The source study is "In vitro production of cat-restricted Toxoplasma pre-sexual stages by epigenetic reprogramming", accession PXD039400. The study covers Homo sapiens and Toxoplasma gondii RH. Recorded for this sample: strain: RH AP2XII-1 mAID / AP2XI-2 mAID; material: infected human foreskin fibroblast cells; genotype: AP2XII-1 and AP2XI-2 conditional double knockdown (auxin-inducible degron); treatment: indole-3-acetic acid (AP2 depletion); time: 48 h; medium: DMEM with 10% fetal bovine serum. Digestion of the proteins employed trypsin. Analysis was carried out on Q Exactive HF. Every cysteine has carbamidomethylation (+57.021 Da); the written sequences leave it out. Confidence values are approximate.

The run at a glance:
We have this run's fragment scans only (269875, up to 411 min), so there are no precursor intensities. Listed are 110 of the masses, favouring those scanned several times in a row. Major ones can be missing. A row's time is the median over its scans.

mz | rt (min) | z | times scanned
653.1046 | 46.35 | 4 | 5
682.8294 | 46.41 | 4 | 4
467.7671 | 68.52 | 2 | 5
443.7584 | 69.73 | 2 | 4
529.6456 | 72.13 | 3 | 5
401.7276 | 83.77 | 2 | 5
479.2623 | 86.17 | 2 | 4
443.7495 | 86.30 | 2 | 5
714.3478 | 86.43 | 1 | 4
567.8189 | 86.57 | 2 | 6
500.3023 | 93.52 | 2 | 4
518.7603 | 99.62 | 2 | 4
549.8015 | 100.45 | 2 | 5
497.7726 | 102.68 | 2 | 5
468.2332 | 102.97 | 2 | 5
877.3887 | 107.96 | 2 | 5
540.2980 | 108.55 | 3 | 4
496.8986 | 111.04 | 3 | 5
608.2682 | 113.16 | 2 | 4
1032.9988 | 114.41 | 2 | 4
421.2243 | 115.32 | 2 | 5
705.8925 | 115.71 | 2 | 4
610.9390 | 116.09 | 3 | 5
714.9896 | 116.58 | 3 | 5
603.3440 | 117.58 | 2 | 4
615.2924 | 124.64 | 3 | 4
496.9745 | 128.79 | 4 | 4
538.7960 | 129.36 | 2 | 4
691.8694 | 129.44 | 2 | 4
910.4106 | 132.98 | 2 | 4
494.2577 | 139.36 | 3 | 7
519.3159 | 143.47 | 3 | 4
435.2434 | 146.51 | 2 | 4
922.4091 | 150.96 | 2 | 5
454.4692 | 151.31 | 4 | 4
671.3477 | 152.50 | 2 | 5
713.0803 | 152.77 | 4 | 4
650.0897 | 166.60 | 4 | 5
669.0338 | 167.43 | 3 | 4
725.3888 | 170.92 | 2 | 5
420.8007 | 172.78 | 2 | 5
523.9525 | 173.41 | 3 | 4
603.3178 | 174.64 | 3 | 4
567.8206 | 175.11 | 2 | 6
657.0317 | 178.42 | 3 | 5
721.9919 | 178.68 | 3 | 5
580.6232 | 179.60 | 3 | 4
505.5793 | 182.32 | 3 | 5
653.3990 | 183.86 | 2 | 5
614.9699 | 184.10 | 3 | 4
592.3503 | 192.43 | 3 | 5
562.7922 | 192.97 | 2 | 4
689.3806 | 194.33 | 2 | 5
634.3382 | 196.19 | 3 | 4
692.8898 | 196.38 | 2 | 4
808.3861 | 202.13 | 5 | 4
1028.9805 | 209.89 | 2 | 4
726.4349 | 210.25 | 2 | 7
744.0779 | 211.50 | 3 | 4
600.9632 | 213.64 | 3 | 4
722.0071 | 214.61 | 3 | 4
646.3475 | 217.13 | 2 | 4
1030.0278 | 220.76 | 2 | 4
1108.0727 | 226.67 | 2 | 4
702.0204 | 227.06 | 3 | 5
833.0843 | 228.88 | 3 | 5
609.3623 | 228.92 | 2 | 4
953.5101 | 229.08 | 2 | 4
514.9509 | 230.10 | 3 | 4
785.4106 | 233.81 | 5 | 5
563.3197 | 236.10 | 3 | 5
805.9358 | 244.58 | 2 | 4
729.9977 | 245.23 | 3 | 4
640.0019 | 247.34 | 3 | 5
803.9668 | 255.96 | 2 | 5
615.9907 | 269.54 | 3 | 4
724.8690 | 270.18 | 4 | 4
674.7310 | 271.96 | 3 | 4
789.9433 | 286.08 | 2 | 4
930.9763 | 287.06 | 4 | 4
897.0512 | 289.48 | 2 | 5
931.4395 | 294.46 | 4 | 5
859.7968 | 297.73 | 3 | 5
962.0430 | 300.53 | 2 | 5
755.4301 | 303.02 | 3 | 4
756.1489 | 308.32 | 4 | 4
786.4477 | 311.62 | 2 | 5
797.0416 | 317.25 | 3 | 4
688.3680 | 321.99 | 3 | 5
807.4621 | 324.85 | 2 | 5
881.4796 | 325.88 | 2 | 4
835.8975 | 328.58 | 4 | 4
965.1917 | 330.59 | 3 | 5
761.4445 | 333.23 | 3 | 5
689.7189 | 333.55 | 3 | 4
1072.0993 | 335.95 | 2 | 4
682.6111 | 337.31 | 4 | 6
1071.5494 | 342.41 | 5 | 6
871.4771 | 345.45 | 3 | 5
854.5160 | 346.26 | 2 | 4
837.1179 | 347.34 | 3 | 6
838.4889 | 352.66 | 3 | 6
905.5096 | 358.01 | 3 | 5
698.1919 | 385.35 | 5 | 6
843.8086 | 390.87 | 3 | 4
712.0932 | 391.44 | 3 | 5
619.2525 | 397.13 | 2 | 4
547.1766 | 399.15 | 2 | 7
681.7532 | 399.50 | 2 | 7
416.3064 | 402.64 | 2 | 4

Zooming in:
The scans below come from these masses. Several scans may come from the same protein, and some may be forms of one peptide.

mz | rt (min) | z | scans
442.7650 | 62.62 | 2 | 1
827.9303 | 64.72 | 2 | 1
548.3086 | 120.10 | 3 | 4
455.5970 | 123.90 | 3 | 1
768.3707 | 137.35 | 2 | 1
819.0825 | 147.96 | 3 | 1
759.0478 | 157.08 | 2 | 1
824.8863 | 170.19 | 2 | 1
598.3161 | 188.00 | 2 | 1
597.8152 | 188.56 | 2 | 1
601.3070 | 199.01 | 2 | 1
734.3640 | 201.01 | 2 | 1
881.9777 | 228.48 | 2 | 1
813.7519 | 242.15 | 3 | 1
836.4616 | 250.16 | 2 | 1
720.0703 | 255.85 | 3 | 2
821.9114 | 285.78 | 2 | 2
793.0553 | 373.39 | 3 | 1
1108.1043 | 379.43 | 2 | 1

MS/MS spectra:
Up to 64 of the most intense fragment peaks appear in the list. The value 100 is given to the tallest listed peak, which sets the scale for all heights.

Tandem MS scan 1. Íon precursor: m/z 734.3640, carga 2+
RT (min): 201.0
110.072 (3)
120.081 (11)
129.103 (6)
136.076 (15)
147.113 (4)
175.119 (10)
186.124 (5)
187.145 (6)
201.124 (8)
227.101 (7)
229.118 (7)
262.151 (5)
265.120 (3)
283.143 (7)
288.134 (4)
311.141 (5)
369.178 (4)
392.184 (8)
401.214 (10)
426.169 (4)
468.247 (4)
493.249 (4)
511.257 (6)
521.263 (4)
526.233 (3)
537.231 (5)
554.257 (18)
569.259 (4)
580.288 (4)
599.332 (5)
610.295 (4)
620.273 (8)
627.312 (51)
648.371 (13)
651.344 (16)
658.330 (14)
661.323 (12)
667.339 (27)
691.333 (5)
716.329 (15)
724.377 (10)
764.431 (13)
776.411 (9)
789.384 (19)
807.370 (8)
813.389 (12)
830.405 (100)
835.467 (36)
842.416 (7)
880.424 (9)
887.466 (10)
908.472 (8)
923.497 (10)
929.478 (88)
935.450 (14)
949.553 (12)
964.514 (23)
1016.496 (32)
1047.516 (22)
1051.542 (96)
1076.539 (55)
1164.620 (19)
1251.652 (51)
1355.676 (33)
Proposed sequence: LDYFVYIYESR (99%)
Source protein: Transmembrane protein (BN1205_107970, A0A0F7V823, Toxoplasma gondii)
Interpreted peaks:
120.08 imm. F
136.08 imm. Y
175.12 y1+
201.12 a2+
229.12 b2+
262.15 y2+
392.18 b3+
426.17 internal-DYF
537.23 y4-NH3+
554.26 y4+
569.26 internal-YIYE
667.34 y5+
813.39 y6-NH3+
830.41 y6+
929.48 y7+
1076.54 y8+

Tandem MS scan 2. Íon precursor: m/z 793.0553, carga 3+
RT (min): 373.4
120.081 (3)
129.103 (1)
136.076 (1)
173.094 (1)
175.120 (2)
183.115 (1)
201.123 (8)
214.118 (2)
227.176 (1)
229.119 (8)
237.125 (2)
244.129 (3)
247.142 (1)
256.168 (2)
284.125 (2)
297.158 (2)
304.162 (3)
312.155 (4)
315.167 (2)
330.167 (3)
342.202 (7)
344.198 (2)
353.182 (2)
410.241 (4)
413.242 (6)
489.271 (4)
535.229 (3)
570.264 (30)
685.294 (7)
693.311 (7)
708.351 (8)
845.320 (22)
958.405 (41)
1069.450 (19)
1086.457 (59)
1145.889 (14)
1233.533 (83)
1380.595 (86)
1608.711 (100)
Proposed sequence: VETAAALIDLFFQLCDHEER (99%)
Source protein: Transmembrane protein (BN1205_107970, A0A0F7V823, Toxoplasma gondii)
Interpreted peaks:
120.08 imm. F
173.09 internal-TA
175.12 y1+
201.12 a2+
214.12 internal-AAA
227.18 internal-LI
229.12 b2+
244.13 internal-TAA
256.17 internal-AAL
304.16 y2+
312.16 b3-H2O+
315.17 internal-TAAA
330.17 b3+
342.20 internal-LID
413.24 internal-ALID
489.27 internal-IDLF
535.23 y8-NH3++
570.26 y4+
685.29 y5+
845.32 y6+
958.41 y7+
1086.46 y8+
1233.53 y9+
1380.60 y10+
1608.71 y12+

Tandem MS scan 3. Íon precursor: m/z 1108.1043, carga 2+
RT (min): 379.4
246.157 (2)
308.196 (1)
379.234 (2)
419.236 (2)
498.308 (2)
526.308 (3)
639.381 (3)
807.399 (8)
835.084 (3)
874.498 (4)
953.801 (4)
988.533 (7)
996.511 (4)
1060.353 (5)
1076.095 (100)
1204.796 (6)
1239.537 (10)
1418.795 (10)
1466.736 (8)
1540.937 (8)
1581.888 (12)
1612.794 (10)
Proposed sequence: TAALGGYYGFGGLLSAIALPFR (60%) / another sequence or form (40%)
Source protein: Transmembrane protein (BN1205_107970, A0A0F7V823, Toxoplasma gondii), if the peptide is right
Interpreted peaks:
419.24 y3+
874.50 y8+
1418.80 y14+
1581.89 y15+

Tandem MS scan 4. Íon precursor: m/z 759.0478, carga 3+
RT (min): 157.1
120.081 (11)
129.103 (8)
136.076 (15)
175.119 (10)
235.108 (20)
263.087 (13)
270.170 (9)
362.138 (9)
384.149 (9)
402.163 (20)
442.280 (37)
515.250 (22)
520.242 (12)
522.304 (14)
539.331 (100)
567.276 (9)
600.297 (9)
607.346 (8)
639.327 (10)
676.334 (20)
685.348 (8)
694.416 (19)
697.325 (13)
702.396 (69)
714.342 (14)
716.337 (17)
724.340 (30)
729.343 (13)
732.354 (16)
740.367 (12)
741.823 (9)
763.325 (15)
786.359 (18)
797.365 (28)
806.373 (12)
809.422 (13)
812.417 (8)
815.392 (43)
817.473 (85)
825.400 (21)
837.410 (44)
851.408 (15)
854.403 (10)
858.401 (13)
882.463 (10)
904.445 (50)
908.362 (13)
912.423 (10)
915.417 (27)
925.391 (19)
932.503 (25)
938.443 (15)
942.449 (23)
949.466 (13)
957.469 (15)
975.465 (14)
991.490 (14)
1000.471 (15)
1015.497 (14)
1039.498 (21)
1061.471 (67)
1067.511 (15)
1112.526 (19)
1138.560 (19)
Proposed sequence: KDEQVNTPAETEDPIELAFK at M+1 (90%)
Source protein: Transmembrane protein (BN1205_107970, A0A0F7V823, Toxoplasma gondii)
Interpreted peaks:
120.08 imm. F
129.10 y1-H2O+
600.30 b5+
607.35 y5+
697.33 b6-NH3+
714.34 b6+
797.37 b7-H2O+
815.39 b7+
817.47 y7+
825.40 b15-H2O++
932.50 y8+
1112.53 b10+

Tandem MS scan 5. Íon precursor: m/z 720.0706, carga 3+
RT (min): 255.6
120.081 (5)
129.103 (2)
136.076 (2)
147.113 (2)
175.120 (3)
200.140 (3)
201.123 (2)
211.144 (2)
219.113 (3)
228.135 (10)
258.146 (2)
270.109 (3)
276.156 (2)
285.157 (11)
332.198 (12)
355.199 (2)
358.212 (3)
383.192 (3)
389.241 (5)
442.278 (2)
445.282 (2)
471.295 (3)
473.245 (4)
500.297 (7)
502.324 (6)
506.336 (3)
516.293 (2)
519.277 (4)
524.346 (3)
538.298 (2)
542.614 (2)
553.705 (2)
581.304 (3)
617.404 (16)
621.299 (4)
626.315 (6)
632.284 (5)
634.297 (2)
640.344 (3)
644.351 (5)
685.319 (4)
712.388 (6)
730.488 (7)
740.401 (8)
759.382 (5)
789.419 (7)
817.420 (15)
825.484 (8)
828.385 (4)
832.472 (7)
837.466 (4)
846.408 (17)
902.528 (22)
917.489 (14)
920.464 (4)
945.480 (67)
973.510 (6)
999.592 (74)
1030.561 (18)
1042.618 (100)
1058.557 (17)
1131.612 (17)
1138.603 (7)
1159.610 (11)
Proposed sequence: VSDYRPVQITPGDLPFLLK (99%)
Source protein: Transmembrane protein (BN1205_107970, A0A0F7V823, Toxoplasma gondii)
Interpreted peaks:
120.08 imm. F
129.10 y1-H2O+
136.08 imm. Y
147.11 y1+
200.14 internal-VQ-CO
211.14 internal-LP
228.14 internal-VQ
270.11 internal-PGD
358.21 internal-LPF
383.19 internal-PGDL
471.30 internal-LPFL
473.25 b8++
500.30 y9++
516.29 internal-YRPV
617.40 y5+
621.30 b5+
730.49 y6+
817.42 b7+
902.53 y8+
917.49 a8+
945.48 b8+
999.59 y9+
1058.56 b9+
1131.61 a10+
1159.61 b10+

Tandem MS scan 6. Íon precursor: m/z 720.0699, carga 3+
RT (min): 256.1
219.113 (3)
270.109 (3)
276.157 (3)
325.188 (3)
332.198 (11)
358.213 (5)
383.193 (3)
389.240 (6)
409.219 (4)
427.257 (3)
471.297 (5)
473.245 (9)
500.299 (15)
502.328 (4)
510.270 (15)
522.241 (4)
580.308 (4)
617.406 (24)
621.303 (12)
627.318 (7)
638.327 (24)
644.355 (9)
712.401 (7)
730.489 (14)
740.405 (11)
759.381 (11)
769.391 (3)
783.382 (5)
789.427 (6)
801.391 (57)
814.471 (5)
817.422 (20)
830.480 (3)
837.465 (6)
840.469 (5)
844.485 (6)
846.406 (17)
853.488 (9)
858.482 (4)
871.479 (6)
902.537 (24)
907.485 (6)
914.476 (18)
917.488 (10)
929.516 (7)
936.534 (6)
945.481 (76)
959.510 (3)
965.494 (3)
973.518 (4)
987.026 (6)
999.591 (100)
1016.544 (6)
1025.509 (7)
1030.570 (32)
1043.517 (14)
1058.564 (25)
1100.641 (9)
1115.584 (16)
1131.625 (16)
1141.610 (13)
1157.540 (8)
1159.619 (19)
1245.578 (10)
The same precursor as scan 5. The peaks in common include scan 5's b8++, b9+, b10+, y5+, y6+, y8+, y9+ and y9++.
Proposed sequence: VSDYRPVQITPGDLPFLLK (90%)
Source protein: Transmembrane protein (BN1205_107970, A0A0F7V823, Toxoplasma gondii)
Interpreted peaks:
270.11 internal-PGD
325.19 internal-PVQ
358.21 internal-LPF
383.19 internal-PGDL
409.22 b7++
471.30 internal-LPFL
473.25 b8++
500.30 y9++
580.31 b10++
617.41 y5+
621.30 b5+
627.32 internal-PGDLPF
730.49 y6+
789.43 a7+
817.42 b7+
902.54 y8+
917.49 a8+
945.48 b8+
999.59 y9+
1030.57 a9+
1058.56 b9+
1100.64 y10+
1131.63 a10+
1141.61 b10-H2O+
1159.62 b10+
Likely interfering peptide: ALLELQM[Oxidation]DGEEIYQTFSR (3+), giving b4+ 427.26, y4+ 510.27, y5+ 638.33, y6+ 801.39, y7+ 914.48, y8+ 1043.52, b11+ 1245.58

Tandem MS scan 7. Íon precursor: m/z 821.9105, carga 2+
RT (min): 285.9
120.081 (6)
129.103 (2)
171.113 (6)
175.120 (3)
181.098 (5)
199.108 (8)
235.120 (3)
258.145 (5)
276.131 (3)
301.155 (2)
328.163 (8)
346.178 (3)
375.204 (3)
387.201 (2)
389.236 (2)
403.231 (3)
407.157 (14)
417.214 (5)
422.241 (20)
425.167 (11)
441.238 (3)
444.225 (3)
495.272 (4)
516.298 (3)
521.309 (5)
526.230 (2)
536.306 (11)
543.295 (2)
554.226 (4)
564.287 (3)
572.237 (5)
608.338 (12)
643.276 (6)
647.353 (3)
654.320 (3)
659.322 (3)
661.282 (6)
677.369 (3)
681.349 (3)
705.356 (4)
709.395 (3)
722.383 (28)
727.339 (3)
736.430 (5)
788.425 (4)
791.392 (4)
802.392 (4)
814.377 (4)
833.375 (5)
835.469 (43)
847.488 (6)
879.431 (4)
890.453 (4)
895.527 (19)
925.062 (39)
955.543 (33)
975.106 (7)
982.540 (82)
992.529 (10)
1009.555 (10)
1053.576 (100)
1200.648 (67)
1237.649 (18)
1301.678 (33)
Proposed sequence: EDPTFAFLNSVFQK (99%)
Source protein: Transmembrane protein (BN1205_107970, A0A0F7V823, Toxoplasma gondii)
Interpreted peaks:
120.08 imm. F
129.10 y1-H2O+
171.11 internal-PT-CO
181.10 internal-PT-H2O
199.11 internal-PT
258.15 y2-NH3+
346.18 internal-PTF
375.20 internal-FLN
417.21 internal-PTFA
422.24 y3+
425.17 b4-H2O+
521.31 y4+
572.24 b5-H2O+
608.34 y5+
643.28 b6-H2O+
661.28 b6+
677.37 internal-PTFAFL
705.36 y6-NH3+
722.38 y6+
835.47 y7+
982.54 y8+
1053.58 y9+
1200.65 y10+
1301.68 y11+

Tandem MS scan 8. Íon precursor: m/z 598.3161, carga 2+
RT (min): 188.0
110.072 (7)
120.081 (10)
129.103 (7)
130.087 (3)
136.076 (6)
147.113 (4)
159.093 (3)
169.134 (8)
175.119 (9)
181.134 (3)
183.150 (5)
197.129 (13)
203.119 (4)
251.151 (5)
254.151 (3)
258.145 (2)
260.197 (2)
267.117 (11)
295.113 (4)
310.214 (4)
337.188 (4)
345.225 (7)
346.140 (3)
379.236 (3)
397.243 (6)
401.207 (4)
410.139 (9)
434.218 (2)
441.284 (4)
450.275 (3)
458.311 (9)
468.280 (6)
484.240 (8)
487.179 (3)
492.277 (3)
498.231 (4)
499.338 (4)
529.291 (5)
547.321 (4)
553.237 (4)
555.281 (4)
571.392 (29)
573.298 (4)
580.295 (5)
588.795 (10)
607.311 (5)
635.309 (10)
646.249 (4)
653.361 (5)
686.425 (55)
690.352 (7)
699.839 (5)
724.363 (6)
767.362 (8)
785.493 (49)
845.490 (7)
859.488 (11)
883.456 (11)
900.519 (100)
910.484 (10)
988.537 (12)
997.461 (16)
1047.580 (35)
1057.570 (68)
Proposed sequence: M[Oxidation]FDVDIIGLR at M+1 (99%)
Source protein: Transmembrane protein (BN1205_107970, A0A0F7V823, Toxoplasma gondii)
Interpreted peaks:
120.08 imm. F
175.12 y1+
267.12 a2+
295.11 b2+
345.23 y3+
346.14 b3-CH4SO+
410.14 b3+
441.28 y4-NH3+
458.31 y4+
571.39 y5+
686.43 y6+
785.49 y7+
900.52 y8+
1047.58 y9+

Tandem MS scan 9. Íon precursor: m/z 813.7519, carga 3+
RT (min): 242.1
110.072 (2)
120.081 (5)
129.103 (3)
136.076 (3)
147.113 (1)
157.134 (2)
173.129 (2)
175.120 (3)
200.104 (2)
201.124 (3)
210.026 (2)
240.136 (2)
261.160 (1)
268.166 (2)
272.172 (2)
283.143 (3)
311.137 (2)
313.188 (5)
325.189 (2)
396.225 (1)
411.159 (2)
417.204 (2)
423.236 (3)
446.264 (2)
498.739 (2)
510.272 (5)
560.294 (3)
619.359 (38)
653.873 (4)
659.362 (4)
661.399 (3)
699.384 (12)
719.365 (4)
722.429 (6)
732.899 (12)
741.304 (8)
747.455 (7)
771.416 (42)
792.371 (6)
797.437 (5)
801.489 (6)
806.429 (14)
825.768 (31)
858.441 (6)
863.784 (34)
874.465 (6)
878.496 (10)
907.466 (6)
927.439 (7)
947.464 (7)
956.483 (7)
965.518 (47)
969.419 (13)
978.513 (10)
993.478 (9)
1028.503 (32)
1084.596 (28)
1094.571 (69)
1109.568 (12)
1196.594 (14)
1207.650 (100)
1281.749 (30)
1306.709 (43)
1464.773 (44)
Proposed sequence: LAQAGANSDFGTVLESMKPVFTR (99%)
Source protein: Transmembrane protein (BN1205_107970, A0A0F7V823, Toxoplasma gondii)
Interpreted peaks:
120.08 imm. F
157.13 a2+
173.13 internal-TV-CO
175.12 y1+
200.10 internal-AQ
201.12 internal-TV
313.19 b3+
423.24 y3+
619.36 y5+
653.87 y11++
732.90 y13++
747.46 y6+
797.44 y14-H2O++
806.43 y14++
878.50 y7+
907.47 y16++
965.52 y8+
1028.50 y19++
1094.57 y9+
1207.65 y10+
1306.71 y11+
1464.77 y13+

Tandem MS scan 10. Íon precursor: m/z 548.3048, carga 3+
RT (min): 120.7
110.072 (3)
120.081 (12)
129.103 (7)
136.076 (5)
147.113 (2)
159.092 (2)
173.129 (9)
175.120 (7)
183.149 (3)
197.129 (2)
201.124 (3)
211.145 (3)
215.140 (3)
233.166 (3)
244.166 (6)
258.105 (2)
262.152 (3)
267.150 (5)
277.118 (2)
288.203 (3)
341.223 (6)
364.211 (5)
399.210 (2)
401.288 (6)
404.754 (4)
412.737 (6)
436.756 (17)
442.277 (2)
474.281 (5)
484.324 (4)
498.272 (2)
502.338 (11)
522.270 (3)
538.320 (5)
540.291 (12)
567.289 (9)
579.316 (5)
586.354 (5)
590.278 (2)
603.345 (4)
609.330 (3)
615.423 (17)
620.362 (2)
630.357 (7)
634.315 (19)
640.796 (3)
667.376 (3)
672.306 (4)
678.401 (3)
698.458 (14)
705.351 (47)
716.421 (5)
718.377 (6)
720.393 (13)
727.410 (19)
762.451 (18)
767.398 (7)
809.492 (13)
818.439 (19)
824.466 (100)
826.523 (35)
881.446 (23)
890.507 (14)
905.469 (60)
Proposed sequence: FFADPLKPPPVGTTR (90%)
Source protein: Transmembrane protein (BN1205_107970, A0A0F7V823, Toxoplasma gondii)
Interpreted peaks:
120.08 imm. F
175.12 y1+
267.15 a2+
364.21 y7++
412.74 y8++
498.27 b9-H2O++
630.36 y6+
727.41 y7+
824.47 y8+

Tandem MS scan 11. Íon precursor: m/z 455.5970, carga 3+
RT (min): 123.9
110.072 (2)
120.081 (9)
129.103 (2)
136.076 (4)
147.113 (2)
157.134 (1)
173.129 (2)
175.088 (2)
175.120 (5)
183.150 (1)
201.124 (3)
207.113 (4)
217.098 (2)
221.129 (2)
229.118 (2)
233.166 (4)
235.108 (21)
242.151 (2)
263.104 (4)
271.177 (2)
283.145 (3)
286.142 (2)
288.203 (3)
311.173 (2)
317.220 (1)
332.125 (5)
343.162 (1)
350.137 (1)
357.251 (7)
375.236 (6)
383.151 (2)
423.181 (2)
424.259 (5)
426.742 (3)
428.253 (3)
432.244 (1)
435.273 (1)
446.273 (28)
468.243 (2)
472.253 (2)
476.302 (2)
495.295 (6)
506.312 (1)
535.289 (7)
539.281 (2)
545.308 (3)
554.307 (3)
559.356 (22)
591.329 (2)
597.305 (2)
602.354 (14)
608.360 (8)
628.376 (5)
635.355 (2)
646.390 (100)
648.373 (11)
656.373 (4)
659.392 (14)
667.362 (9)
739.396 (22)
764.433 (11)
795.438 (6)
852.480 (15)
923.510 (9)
Proposed sequence: QTVLALMNHPLK (99%)
Source protein: Transmembrane protein (BN1205_107970, A0A0F7V823, Toxoplasma gondii)
Interpreted peaks:
110.07 imm. H
129.10 y1-H2O+
147.11 y1+
311.17 b3-H2O+
357.25 y3+
424.26 b4-H2O+
426.74 y7++
476.30 y4-H2O+
495.30 b5-H2O+
591.33 y5-NH3+
608.36 y5+
739.40 y6+
852.48 y7+
923.51 y8+

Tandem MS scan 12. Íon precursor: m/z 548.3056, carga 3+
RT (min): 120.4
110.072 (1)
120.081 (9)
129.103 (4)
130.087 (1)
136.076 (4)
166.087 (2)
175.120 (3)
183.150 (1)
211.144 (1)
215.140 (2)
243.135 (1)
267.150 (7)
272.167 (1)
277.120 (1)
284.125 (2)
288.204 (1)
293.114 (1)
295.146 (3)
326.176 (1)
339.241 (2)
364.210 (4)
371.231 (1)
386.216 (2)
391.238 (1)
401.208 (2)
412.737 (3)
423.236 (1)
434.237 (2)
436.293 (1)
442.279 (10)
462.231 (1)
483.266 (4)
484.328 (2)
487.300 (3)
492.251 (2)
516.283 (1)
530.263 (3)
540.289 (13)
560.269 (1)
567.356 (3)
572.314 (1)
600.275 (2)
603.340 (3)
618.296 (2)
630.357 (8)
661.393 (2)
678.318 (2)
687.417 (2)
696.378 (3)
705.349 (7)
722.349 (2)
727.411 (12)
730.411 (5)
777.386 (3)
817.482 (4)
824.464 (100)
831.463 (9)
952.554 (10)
The same precursor as scan 10 and at about the same time. Shared peaks include that scan's y1+, y6+, y7+, y7++, y8+ and y8++.
Proposed sequence: FFADPLKPPPVGTTR (99%)
Source protein: Transmembrane protein (BN1205_107970, A0A0F7V823, Toxoplasma gondii)
Interpreted peaks:
120.08 imm. F
175.12 y1+
183.15 internal-PL-CO
211.14 internal-PL
267.15 a2+
284.13 internal-ADP
295.15 b2+
339.24 internal-PLK
364.21 y7++
391.24 internal-PPPV
412.74 y8++
434.24 y4+
436.29 internal-PLKP
516.28 y5-NH3+
630.36 y6+
727.41 y7+
824.46 y8+
952.55 y9+

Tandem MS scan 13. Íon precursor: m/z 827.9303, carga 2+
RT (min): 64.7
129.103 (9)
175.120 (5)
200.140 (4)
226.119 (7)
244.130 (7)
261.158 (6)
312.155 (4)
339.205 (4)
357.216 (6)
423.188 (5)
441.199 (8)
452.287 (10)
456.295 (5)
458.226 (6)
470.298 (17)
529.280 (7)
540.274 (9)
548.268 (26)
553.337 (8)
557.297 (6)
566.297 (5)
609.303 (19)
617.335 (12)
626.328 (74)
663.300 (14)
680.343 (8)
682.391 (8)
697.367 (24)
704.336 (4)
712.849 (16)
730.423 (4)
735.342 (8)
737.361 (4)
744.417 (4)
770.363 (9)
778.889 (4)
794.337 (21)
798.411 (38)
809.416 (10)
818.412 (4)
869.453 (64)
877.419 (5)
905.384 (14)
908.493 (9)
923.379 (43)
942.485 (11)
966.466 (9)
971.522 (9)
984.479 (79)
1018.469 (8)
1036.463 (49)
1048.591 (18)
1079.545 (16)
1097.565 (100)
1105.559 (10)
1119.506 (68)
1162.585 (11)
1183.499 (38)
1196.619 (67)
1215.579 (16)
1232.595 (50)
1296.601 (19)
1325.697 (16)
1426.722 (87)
Proposed sequence: QVTEVLDATAPPQER at M+1 (99%)
Source protein: Transmembrane protein (BN1205_107970, A0A0F7V823, Toxoplasma gondii)
Interpreted peaks:
175.12 y1+
200.14 a2+
226.12 internal-PQ
244.13 internal-ATA
312.16 b3-NH3+
441.20 b4-NH3+
458.23 b4+
529.28 y4+
540.27 b5-NH3+
557.30 b5+
609.30 y5-NH3+
626.33 y5+
680.34 y6-NH3+
697.37 y6+
798.41 y7+
869.45 y8+
966.47 y9-H2O+
984.48 y9+
1079.55 y10-H2O+
1097.57 y10+
1426.72 y13+

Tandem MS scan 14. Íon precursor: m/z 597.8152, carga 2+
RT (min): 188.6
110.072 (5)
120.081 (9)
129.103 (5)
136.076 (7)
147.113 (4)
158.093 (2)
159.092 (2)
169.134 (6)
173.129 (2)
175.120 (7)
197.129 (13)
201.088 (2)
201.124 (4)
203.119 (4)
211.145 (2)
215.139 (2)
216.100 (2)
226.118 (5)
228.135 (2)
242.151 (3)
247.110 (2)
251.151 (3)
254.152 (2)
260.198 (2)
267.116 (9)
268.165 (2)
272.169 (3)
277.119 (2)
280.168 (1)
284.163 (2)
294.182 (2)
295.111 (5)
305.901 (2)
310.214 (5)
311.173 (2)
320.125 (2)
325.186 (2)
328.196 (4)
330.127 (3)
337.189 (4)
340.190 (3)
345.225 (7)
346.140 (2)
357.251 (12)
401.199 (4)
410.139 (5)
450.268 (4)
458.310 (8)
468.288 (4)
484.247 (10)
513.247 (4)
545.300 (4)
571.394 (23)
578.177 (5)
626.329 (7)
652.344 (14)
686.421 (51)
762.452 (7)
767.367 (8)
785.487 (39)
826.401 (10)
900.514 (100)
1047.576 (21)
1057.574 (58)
Proposed sequence: M[Oxidation]FDVDIIGLR (99%)
Source protein: Transmembrane protein (BN1205_107970, A0A0F7V823, Toxoplasma gondii)
Interpreted peaks:
120.08 imm. F
158.09 y1-NH3+
175.12 y1+
267.12 a2+
295.11 b2+
328.20 y3-NH3+
345.23 y3+
346.14 b3-CH4SO+
410.14 b3+
458.31 y4+
571.39 y5+
686.42 y6+
785.49 y7+
900.51 y8+
1047.58 y9+

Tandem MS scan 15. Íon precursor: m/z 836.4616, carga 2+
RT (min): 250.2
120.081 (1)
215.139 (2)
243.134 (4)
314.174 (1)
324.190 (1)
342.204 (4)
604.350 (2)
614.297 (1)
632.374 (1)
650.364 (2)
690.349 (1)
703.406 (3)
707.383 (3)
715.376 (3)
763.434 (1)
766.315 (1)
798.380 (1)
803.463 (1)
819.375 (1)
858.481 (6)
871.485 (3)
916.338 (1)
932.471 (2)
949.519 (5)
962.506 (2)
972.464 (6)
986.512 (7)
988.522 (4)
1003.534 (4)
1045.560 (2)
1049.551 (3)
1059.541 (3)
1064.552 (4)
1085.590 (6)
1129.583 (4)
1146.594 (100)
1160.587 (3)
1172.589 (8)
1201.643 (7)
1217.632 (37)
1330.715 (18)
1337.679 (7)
Proposed sequence: ELVIAPSCVVAALSSR (99%)
Source protein: Transmembrane protein (BN1205_107970, A0A0F7V823, Toxoplasma gondii)
Interpreted peaks:
215.14 a2+
243.13 b2+
324.19 b3-H2O+
342.20 b3+
604.35 y6+
614.30 internal-PSCVVA
703.41 y7+
763.43 y15-NH3++
962.51 y9+
1049.55 y10+
1129.58 y11-NH3+
1146.59 y11+
1217.63 y12+
1330.72 y13+

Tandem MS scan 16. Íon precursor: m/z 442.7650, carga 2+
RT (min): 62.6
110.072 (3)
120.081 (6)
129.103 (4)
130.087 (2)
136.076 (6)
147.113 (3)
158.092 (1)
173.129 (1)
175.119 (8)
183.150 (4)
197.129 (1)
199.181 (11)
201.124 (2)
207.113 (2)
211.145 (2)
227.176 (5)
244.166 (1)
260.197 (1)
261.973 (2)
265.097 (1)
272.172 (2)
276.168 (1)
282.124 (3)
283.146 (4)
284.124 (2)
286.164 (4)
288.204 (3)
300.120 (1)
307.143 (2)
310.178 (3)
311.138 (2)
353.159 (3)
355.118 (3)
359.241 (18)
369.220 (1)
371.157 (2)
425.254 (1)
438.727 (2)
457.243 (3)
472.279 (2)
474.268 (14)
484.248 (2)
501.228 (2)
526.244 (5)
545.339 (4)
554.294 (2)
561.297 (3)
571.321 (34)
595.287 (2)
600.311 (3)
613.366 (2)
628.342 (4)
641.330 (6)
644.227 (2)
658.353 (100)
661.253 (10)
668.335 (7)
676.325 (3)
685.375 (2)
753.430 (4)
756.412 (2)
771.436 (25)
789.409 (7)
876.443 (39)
Proposed sequence: LLSPDAIR (99%)
Source protein: Transmembrane protein (BN1205_107970, A0A0F7V823, Toxoplasma gondii)
Interpreted peaks:
158.09 y1-NH3+
173.13 internal-LS-CO
175.12 y1+
199.18 a2+
201.12 internal-LS
227.18 b2+
284.12 internal-PDA
286.16 y5++
288.20 y2+
300.12 internal-SPD
359.24 y3+
371.16 internal-SPDA
457.24 y4-NH3+
474.27 y4+
554.29 y5-NH3+
571.32 y5+
641.33 y6-NH3+
658.35 y6+
753.43 y7-H2O+
771.44 y7+

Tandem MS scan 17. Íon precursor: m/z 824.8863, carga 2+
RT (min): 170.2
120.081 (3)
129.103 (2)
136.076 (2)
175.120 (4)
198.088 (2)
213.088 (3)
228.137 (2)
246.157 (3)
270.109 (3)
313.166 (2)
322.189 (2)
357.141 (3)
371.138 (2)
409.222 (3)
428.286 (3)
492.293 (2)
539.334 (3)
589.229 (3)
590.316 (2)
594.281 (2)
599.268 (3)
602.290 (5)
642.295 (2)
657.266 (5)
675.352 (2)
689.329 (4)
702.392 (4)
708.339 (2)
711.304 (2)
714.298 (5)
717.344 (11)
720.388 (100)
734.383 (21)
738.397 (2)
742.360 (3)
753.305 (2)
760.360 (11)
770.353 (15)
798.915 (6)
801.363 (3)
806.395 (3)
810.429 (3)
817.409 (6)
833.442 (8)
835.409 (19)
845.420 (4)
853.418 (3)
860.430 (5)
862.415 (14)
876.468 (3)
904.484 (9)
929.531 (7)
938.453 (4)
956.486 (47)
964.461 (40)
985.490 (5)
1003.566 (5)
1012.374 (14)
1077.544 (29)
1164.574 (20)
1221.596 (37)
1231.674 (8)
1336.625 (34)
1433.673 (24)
Proposed sequence: GSAPDGSLEDPMAVFR (99%)
Source protein: Transmembrane protein (BN1205_107970, A0A0F7V823, Toxoplasma gondii)
Interpreted peaks:
120.08 imm. F
175.12 y1+
198.09 b3-H2O+
213.09 internal-PD
270.11 internal-PDG
322.19 y2+
357.14 internal-PDGS
492.29 y4+
599.27 internal-PDGSLE
708.34 y13-H2O++
717.34 y13++
720.39 y6+
817.41 y7-H2O+
835.41 y7+
964.46 y8+
1077.54 y9+
1164.57 y10+
1221.60 y11+
1336.63 y12+
1433.67 y13+

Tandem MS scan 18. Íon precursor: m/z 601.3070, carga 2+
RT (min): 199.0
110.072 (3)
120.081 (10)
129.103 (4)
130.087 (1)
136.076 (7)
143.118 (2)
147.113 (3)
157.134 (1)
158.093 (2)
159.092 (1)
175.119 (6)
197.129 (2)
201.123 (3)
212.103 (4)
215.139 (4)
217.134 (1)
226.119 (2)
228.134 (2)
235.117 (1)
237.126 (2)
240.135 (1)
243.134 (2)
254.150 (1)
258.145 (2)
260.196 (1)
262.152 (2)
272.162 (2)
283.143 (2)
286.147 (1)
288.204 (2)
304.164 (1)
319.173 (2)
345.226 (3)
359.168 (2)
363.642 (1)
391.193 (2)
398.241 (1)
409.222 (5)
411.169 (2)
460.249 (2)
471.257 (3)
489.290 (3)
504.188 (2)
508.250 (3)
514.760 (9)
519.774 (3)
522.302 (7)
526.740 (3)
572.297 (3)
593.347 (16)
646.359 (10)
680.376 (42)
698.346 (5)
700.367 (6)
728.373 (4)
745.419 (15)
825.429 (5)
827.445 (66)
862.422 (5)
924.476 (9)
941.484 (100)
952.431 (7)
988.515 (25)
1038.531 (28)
Proposed sequence: YPNFSALFSR (99%)
Source protein: Transmembrane protein (BN1205_107970, A0A0F7V823, Toxoplasma gondii)
Interpreted peaks:
120.08 imm. F
136.08 imm. Y
158.09 y1-NH3+
175.12 y1+
212.10 internal-PN
254.15 internal-SAL-H2O
262.15 y2+
272.16 internal-SAL
409.22 y3+
519.77 y9++
522.30 y4+
593.35 y5+
680.38 y6+
827.45 y7+
941.48 y8+
1038.53 y9+

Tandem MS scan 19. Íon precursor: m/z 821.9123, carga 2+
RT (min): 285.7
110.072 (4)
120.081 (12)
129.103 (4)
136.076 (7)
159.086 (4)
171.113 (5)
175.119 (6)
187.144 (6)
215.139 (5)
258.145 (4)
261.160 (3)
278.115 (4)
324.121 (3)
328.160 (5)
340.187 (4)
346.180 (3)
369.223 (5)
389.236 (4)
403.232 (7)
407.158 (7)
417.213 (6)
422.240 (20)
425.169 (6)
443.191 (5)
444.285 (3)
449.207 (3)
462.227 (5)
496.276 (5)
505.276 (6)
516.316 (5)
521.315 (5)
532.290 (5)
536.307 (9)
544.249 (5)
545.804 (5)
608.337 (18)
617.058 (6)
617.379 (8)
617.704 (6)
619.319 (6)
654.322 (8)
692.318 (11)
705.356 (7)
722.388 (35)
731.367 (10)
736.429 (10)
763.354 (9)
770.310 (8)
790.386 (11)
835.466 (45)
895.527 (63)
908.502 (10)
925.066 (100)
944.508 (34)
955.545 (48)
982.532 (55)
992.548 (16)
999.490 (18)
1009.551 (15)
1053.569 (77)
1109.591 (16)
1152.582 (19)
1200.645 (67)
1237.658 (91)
Same precursor as scan 7 and at about the same time. Recurring here: scan 7's y3+, y4+, y5+, y6+, y7+, y8+, y9+ and y10+.
Proposed sequence: EDPTFAFLNSVFQK (99%)
Source protein: Transmembrane protein (BN1205_107970, A0A0F7V823, Toxoplasma gondii)
Interpreted peaks:
120.08 imm. F
129.10 y1-H2O+
258.15 y2-NH3+
324.12 b3-H2O+
417.21 internal-PTFA
422.24 y3+
425.17 b4-H2O+
521.32 y4+
608.34 y5+
705.36 y6-NH3+
722.39 y6+
835.47 y7+
982.53 y8+
1053.57 y9+
1200.65 y10+

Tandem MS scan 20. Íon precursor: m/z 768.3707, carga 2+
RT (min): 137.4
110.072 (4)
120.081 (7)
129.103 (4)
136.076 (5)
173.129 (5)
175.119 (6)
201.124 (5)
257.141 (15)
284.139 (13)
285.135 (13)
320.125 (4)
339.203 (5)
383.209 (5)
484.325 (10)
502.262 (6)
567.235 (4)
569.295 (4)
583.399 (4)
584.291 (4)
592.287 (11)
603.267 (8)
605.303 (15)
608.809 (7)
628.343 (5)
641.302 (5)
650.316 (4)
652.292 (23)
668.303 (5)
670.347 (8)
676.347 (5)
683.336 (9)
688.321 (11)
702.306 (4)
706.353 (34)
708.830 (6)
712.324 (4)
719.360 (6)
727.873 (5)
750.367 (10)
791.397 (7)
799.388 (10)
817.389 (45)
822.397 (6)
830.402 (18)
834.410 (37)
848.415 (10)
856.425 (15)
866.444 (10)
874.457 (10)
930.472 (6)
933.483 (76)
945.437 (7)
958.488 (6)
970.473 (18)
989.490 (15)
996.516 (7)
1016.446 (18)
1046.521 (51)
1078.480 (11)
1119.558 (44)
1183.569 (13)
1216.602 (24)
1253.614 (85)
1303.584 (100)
Proposed sequence: FGDPWVQTGGWSAK (90%)
Source protein: Transmembrane protein (BN1205_107970, A0A0F7V823, Toxoplasma gondii)
Interpreted peaks:
120.08 imm. F
129.10 y1-H2O+
201.12 y2-NH3+
320.13 b3+
383.21 internal-PWV
605.30 y6+
608.81 y11++
706.35 y7+
817.39 y8-NH3+
834.41 y8+
933.48 y9+
1119.56 y10+
1216.60 y11+

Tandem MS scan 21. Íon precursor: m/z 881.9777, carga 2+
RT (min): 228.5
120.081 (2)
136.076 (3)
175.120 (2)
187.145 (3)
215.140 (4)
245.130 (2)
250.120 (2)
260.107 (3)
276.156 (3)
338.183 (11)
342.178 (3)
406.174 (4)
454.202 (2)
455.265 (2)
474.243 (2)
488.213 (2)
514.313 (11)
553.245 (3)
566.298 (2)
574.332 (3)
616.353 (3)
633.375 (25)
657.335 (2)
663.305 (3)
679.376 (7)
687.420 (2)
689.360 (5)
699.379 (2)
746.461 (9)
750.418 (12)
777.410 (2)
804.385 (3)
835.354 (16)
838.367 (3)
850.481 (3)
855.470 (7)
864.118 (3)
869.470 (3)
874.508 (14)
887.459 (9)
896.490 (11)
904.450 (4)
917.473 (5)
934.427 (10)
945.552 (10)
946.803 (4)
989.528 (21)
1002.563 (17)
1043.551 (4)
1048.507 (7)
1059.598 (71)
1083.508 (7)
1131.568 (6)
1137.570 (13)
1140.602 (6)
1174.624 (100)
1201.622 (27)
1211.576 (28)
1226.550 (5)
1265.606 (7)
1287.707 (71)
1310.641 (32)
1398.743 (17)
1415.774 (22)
Proposed sequence: TLMQLDGGAQLPFITR at M+2 (99%)
Source protein: Transmembrane protein (BN1205_107970, A0A0F7V823, Toxoplasma gondii)
Interpreted peaks:
120.08 imm. F
175.12 y1+
187.15 a2+
215.14 b2+
245.13 internal-LM
260.11 internal-MQ
474.24 b4+
616.35 y5-NH3+
633.38 y5+
699.38 y13-H2O++
746.46 y6+
874.51 y7+
945.55 y8+
1002.56 y9+
1059.60 y10+
1174.62 y11+
1287.71 y12+
1398.74 y13-NH3+
1415.77 y13+

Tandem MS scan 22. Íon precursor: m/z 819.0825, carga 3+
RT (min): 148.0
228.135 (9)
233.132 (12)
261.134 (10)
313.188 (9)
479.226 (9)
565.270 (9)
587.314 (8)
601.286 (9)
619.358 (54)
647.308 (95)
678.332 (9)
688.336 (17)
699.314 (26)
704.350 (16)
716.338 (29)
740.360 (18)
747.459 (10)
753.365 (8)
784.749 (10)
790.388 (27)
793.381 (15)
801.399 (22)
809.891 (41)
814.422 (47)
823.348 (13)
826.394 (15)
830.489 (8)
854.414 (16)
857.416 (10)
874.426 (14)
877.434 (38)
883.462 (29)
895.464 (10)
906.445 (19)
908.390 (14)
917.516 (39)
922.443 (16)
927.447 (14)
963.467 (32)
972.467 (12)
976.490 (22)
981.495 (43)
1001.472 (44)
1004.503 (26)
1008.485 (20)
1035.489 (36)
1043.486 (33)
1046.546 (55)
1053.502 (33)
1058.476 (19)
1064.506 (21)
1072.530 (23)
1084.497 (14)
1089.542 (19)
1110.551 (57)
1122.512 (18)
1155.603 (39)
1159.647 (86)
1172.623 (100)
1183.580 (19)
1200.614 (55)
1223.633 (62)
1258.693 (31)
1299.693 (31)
Against scan 9, this peptide measures about 15.99 Da heavier. Shared peaks include scan 9's b3+, y5+ and y6+. Moved by the same mass, divided by the ion's charge: scan 9's y8+ to 981.50, y9+ to 1110.55, y10+ to 1223.63, y14++ to 814.42.
Proposed sequence: LAQAGANSDFGTVLESM[Oxidation]KPVFTR (90%)
Source protein: Transmembrane protein (BN1205_107970, A0A0F7V823, Toxoplasma gondii)
Interpreted peaks:
313.19 b3+
619.36 y5+
747.46 y6+
814.42 y14++
906.45 y16-H2O++
917.52 y8-CH4SO+
963.47 y17-H2O++
972.47 y17++
981.50 y8+
1008.49 b20-NH3++
1110.55 y9+
1223.63 y10+

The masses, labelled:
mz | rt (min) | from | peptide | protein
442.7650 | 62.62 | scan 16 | LLSPDAIR | Transmembrane protein (A0A0F7V823)
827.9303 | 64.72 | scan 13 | QVTEVLDATAPPQER at M+1 | Transmembrane protein (A0A0F7V823)
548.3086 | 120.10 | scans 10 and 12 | FFADPLKPPPVGTTR | Transmembrane protein (A0A0F7V823)
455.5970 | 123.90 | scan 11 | QTVLALMNHPLK | Transmembrane protein (A0A0F7V823)
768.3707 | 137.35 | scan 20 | FGDPWVQTGGWSAK | Transmembrane protein (A0A0F7V823)
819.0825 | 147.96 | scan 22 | LAQAGANSDFGTVLESM[Oxidation]KPVFTR | Transmembrane protein (A0A0F7V823)
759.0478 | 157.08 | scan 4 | KDEQVNTPAETEDPIELAFK at M+1 | Transmembrane protein (A0A0F7V823)
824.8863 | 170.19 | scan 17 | GSAPDGSLEDPMAVFR | Transmembrane protein (A0A0F7V823)
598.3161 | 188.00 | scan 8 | M[Oxidation]FDVDIIGLR at M+1 | Transmembrane protein (A0A0F7V823)
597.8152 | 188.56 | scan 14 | M[Oxidation]FDVDIIGLR | Transmembrane protein (A0A0F7V823)
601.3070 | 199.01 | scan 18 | YPNFSALFSR | Transmembrane protein (A0A0F7V823)
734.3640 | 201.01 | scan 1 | LDYFVYIYESR | Transmembrane protein (A0A0F7V823)
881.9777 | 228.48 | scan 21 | TLMQLDGGAQLPFITR at M+2 | Transmembrane protein (A0A0F7V823)
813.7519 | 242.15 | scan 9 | LAQAGANSDFGTVLESMKPVFTR | Transmembrane protein (A0A0F7V823)
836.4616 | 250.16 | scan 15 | ELVIAPSCVVAALSSR | Transmembrane protein (A0A0F7V823)
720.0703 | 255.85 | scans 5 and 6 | VSDYRPVQITPGDLPFLLK | Transmembrane protein (A0A0F7V823)
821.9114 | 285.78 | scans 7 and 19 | EDPTFAFLNSVFQK | Transmembrane protein (A0A0F7V823)
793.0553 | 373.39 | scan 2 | VETAAALIDLFFQLCDHEER | Transmembrane protein (A0A0F7V823)
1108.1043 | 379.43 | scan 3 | TAALGGYYGFGGLLSAIALPFR (uncertain) | Transmembrane protein (A0A0F7V823), if the peptide is right

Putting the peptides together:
- Scans 1, 2, 4, 5, 6, 7, 8, 9, 10, 11, 12, 13, 14, 15, 16, 17, 18, 19, 20, 21 and 22: 16 peptides of Transmembrane protein (BN1205_107970, A0A0F7V823, Toxoplasma gondii). These scans cover residues 44-62, 325-344, 407-431, 435-446, 455-462, 489-499, 619-634, 731-744, 884-899, 905-920, 955-987, 997-1010, 1123-1137 and 1169-1188 of its 1406 residues. Scan 3 may belong here too.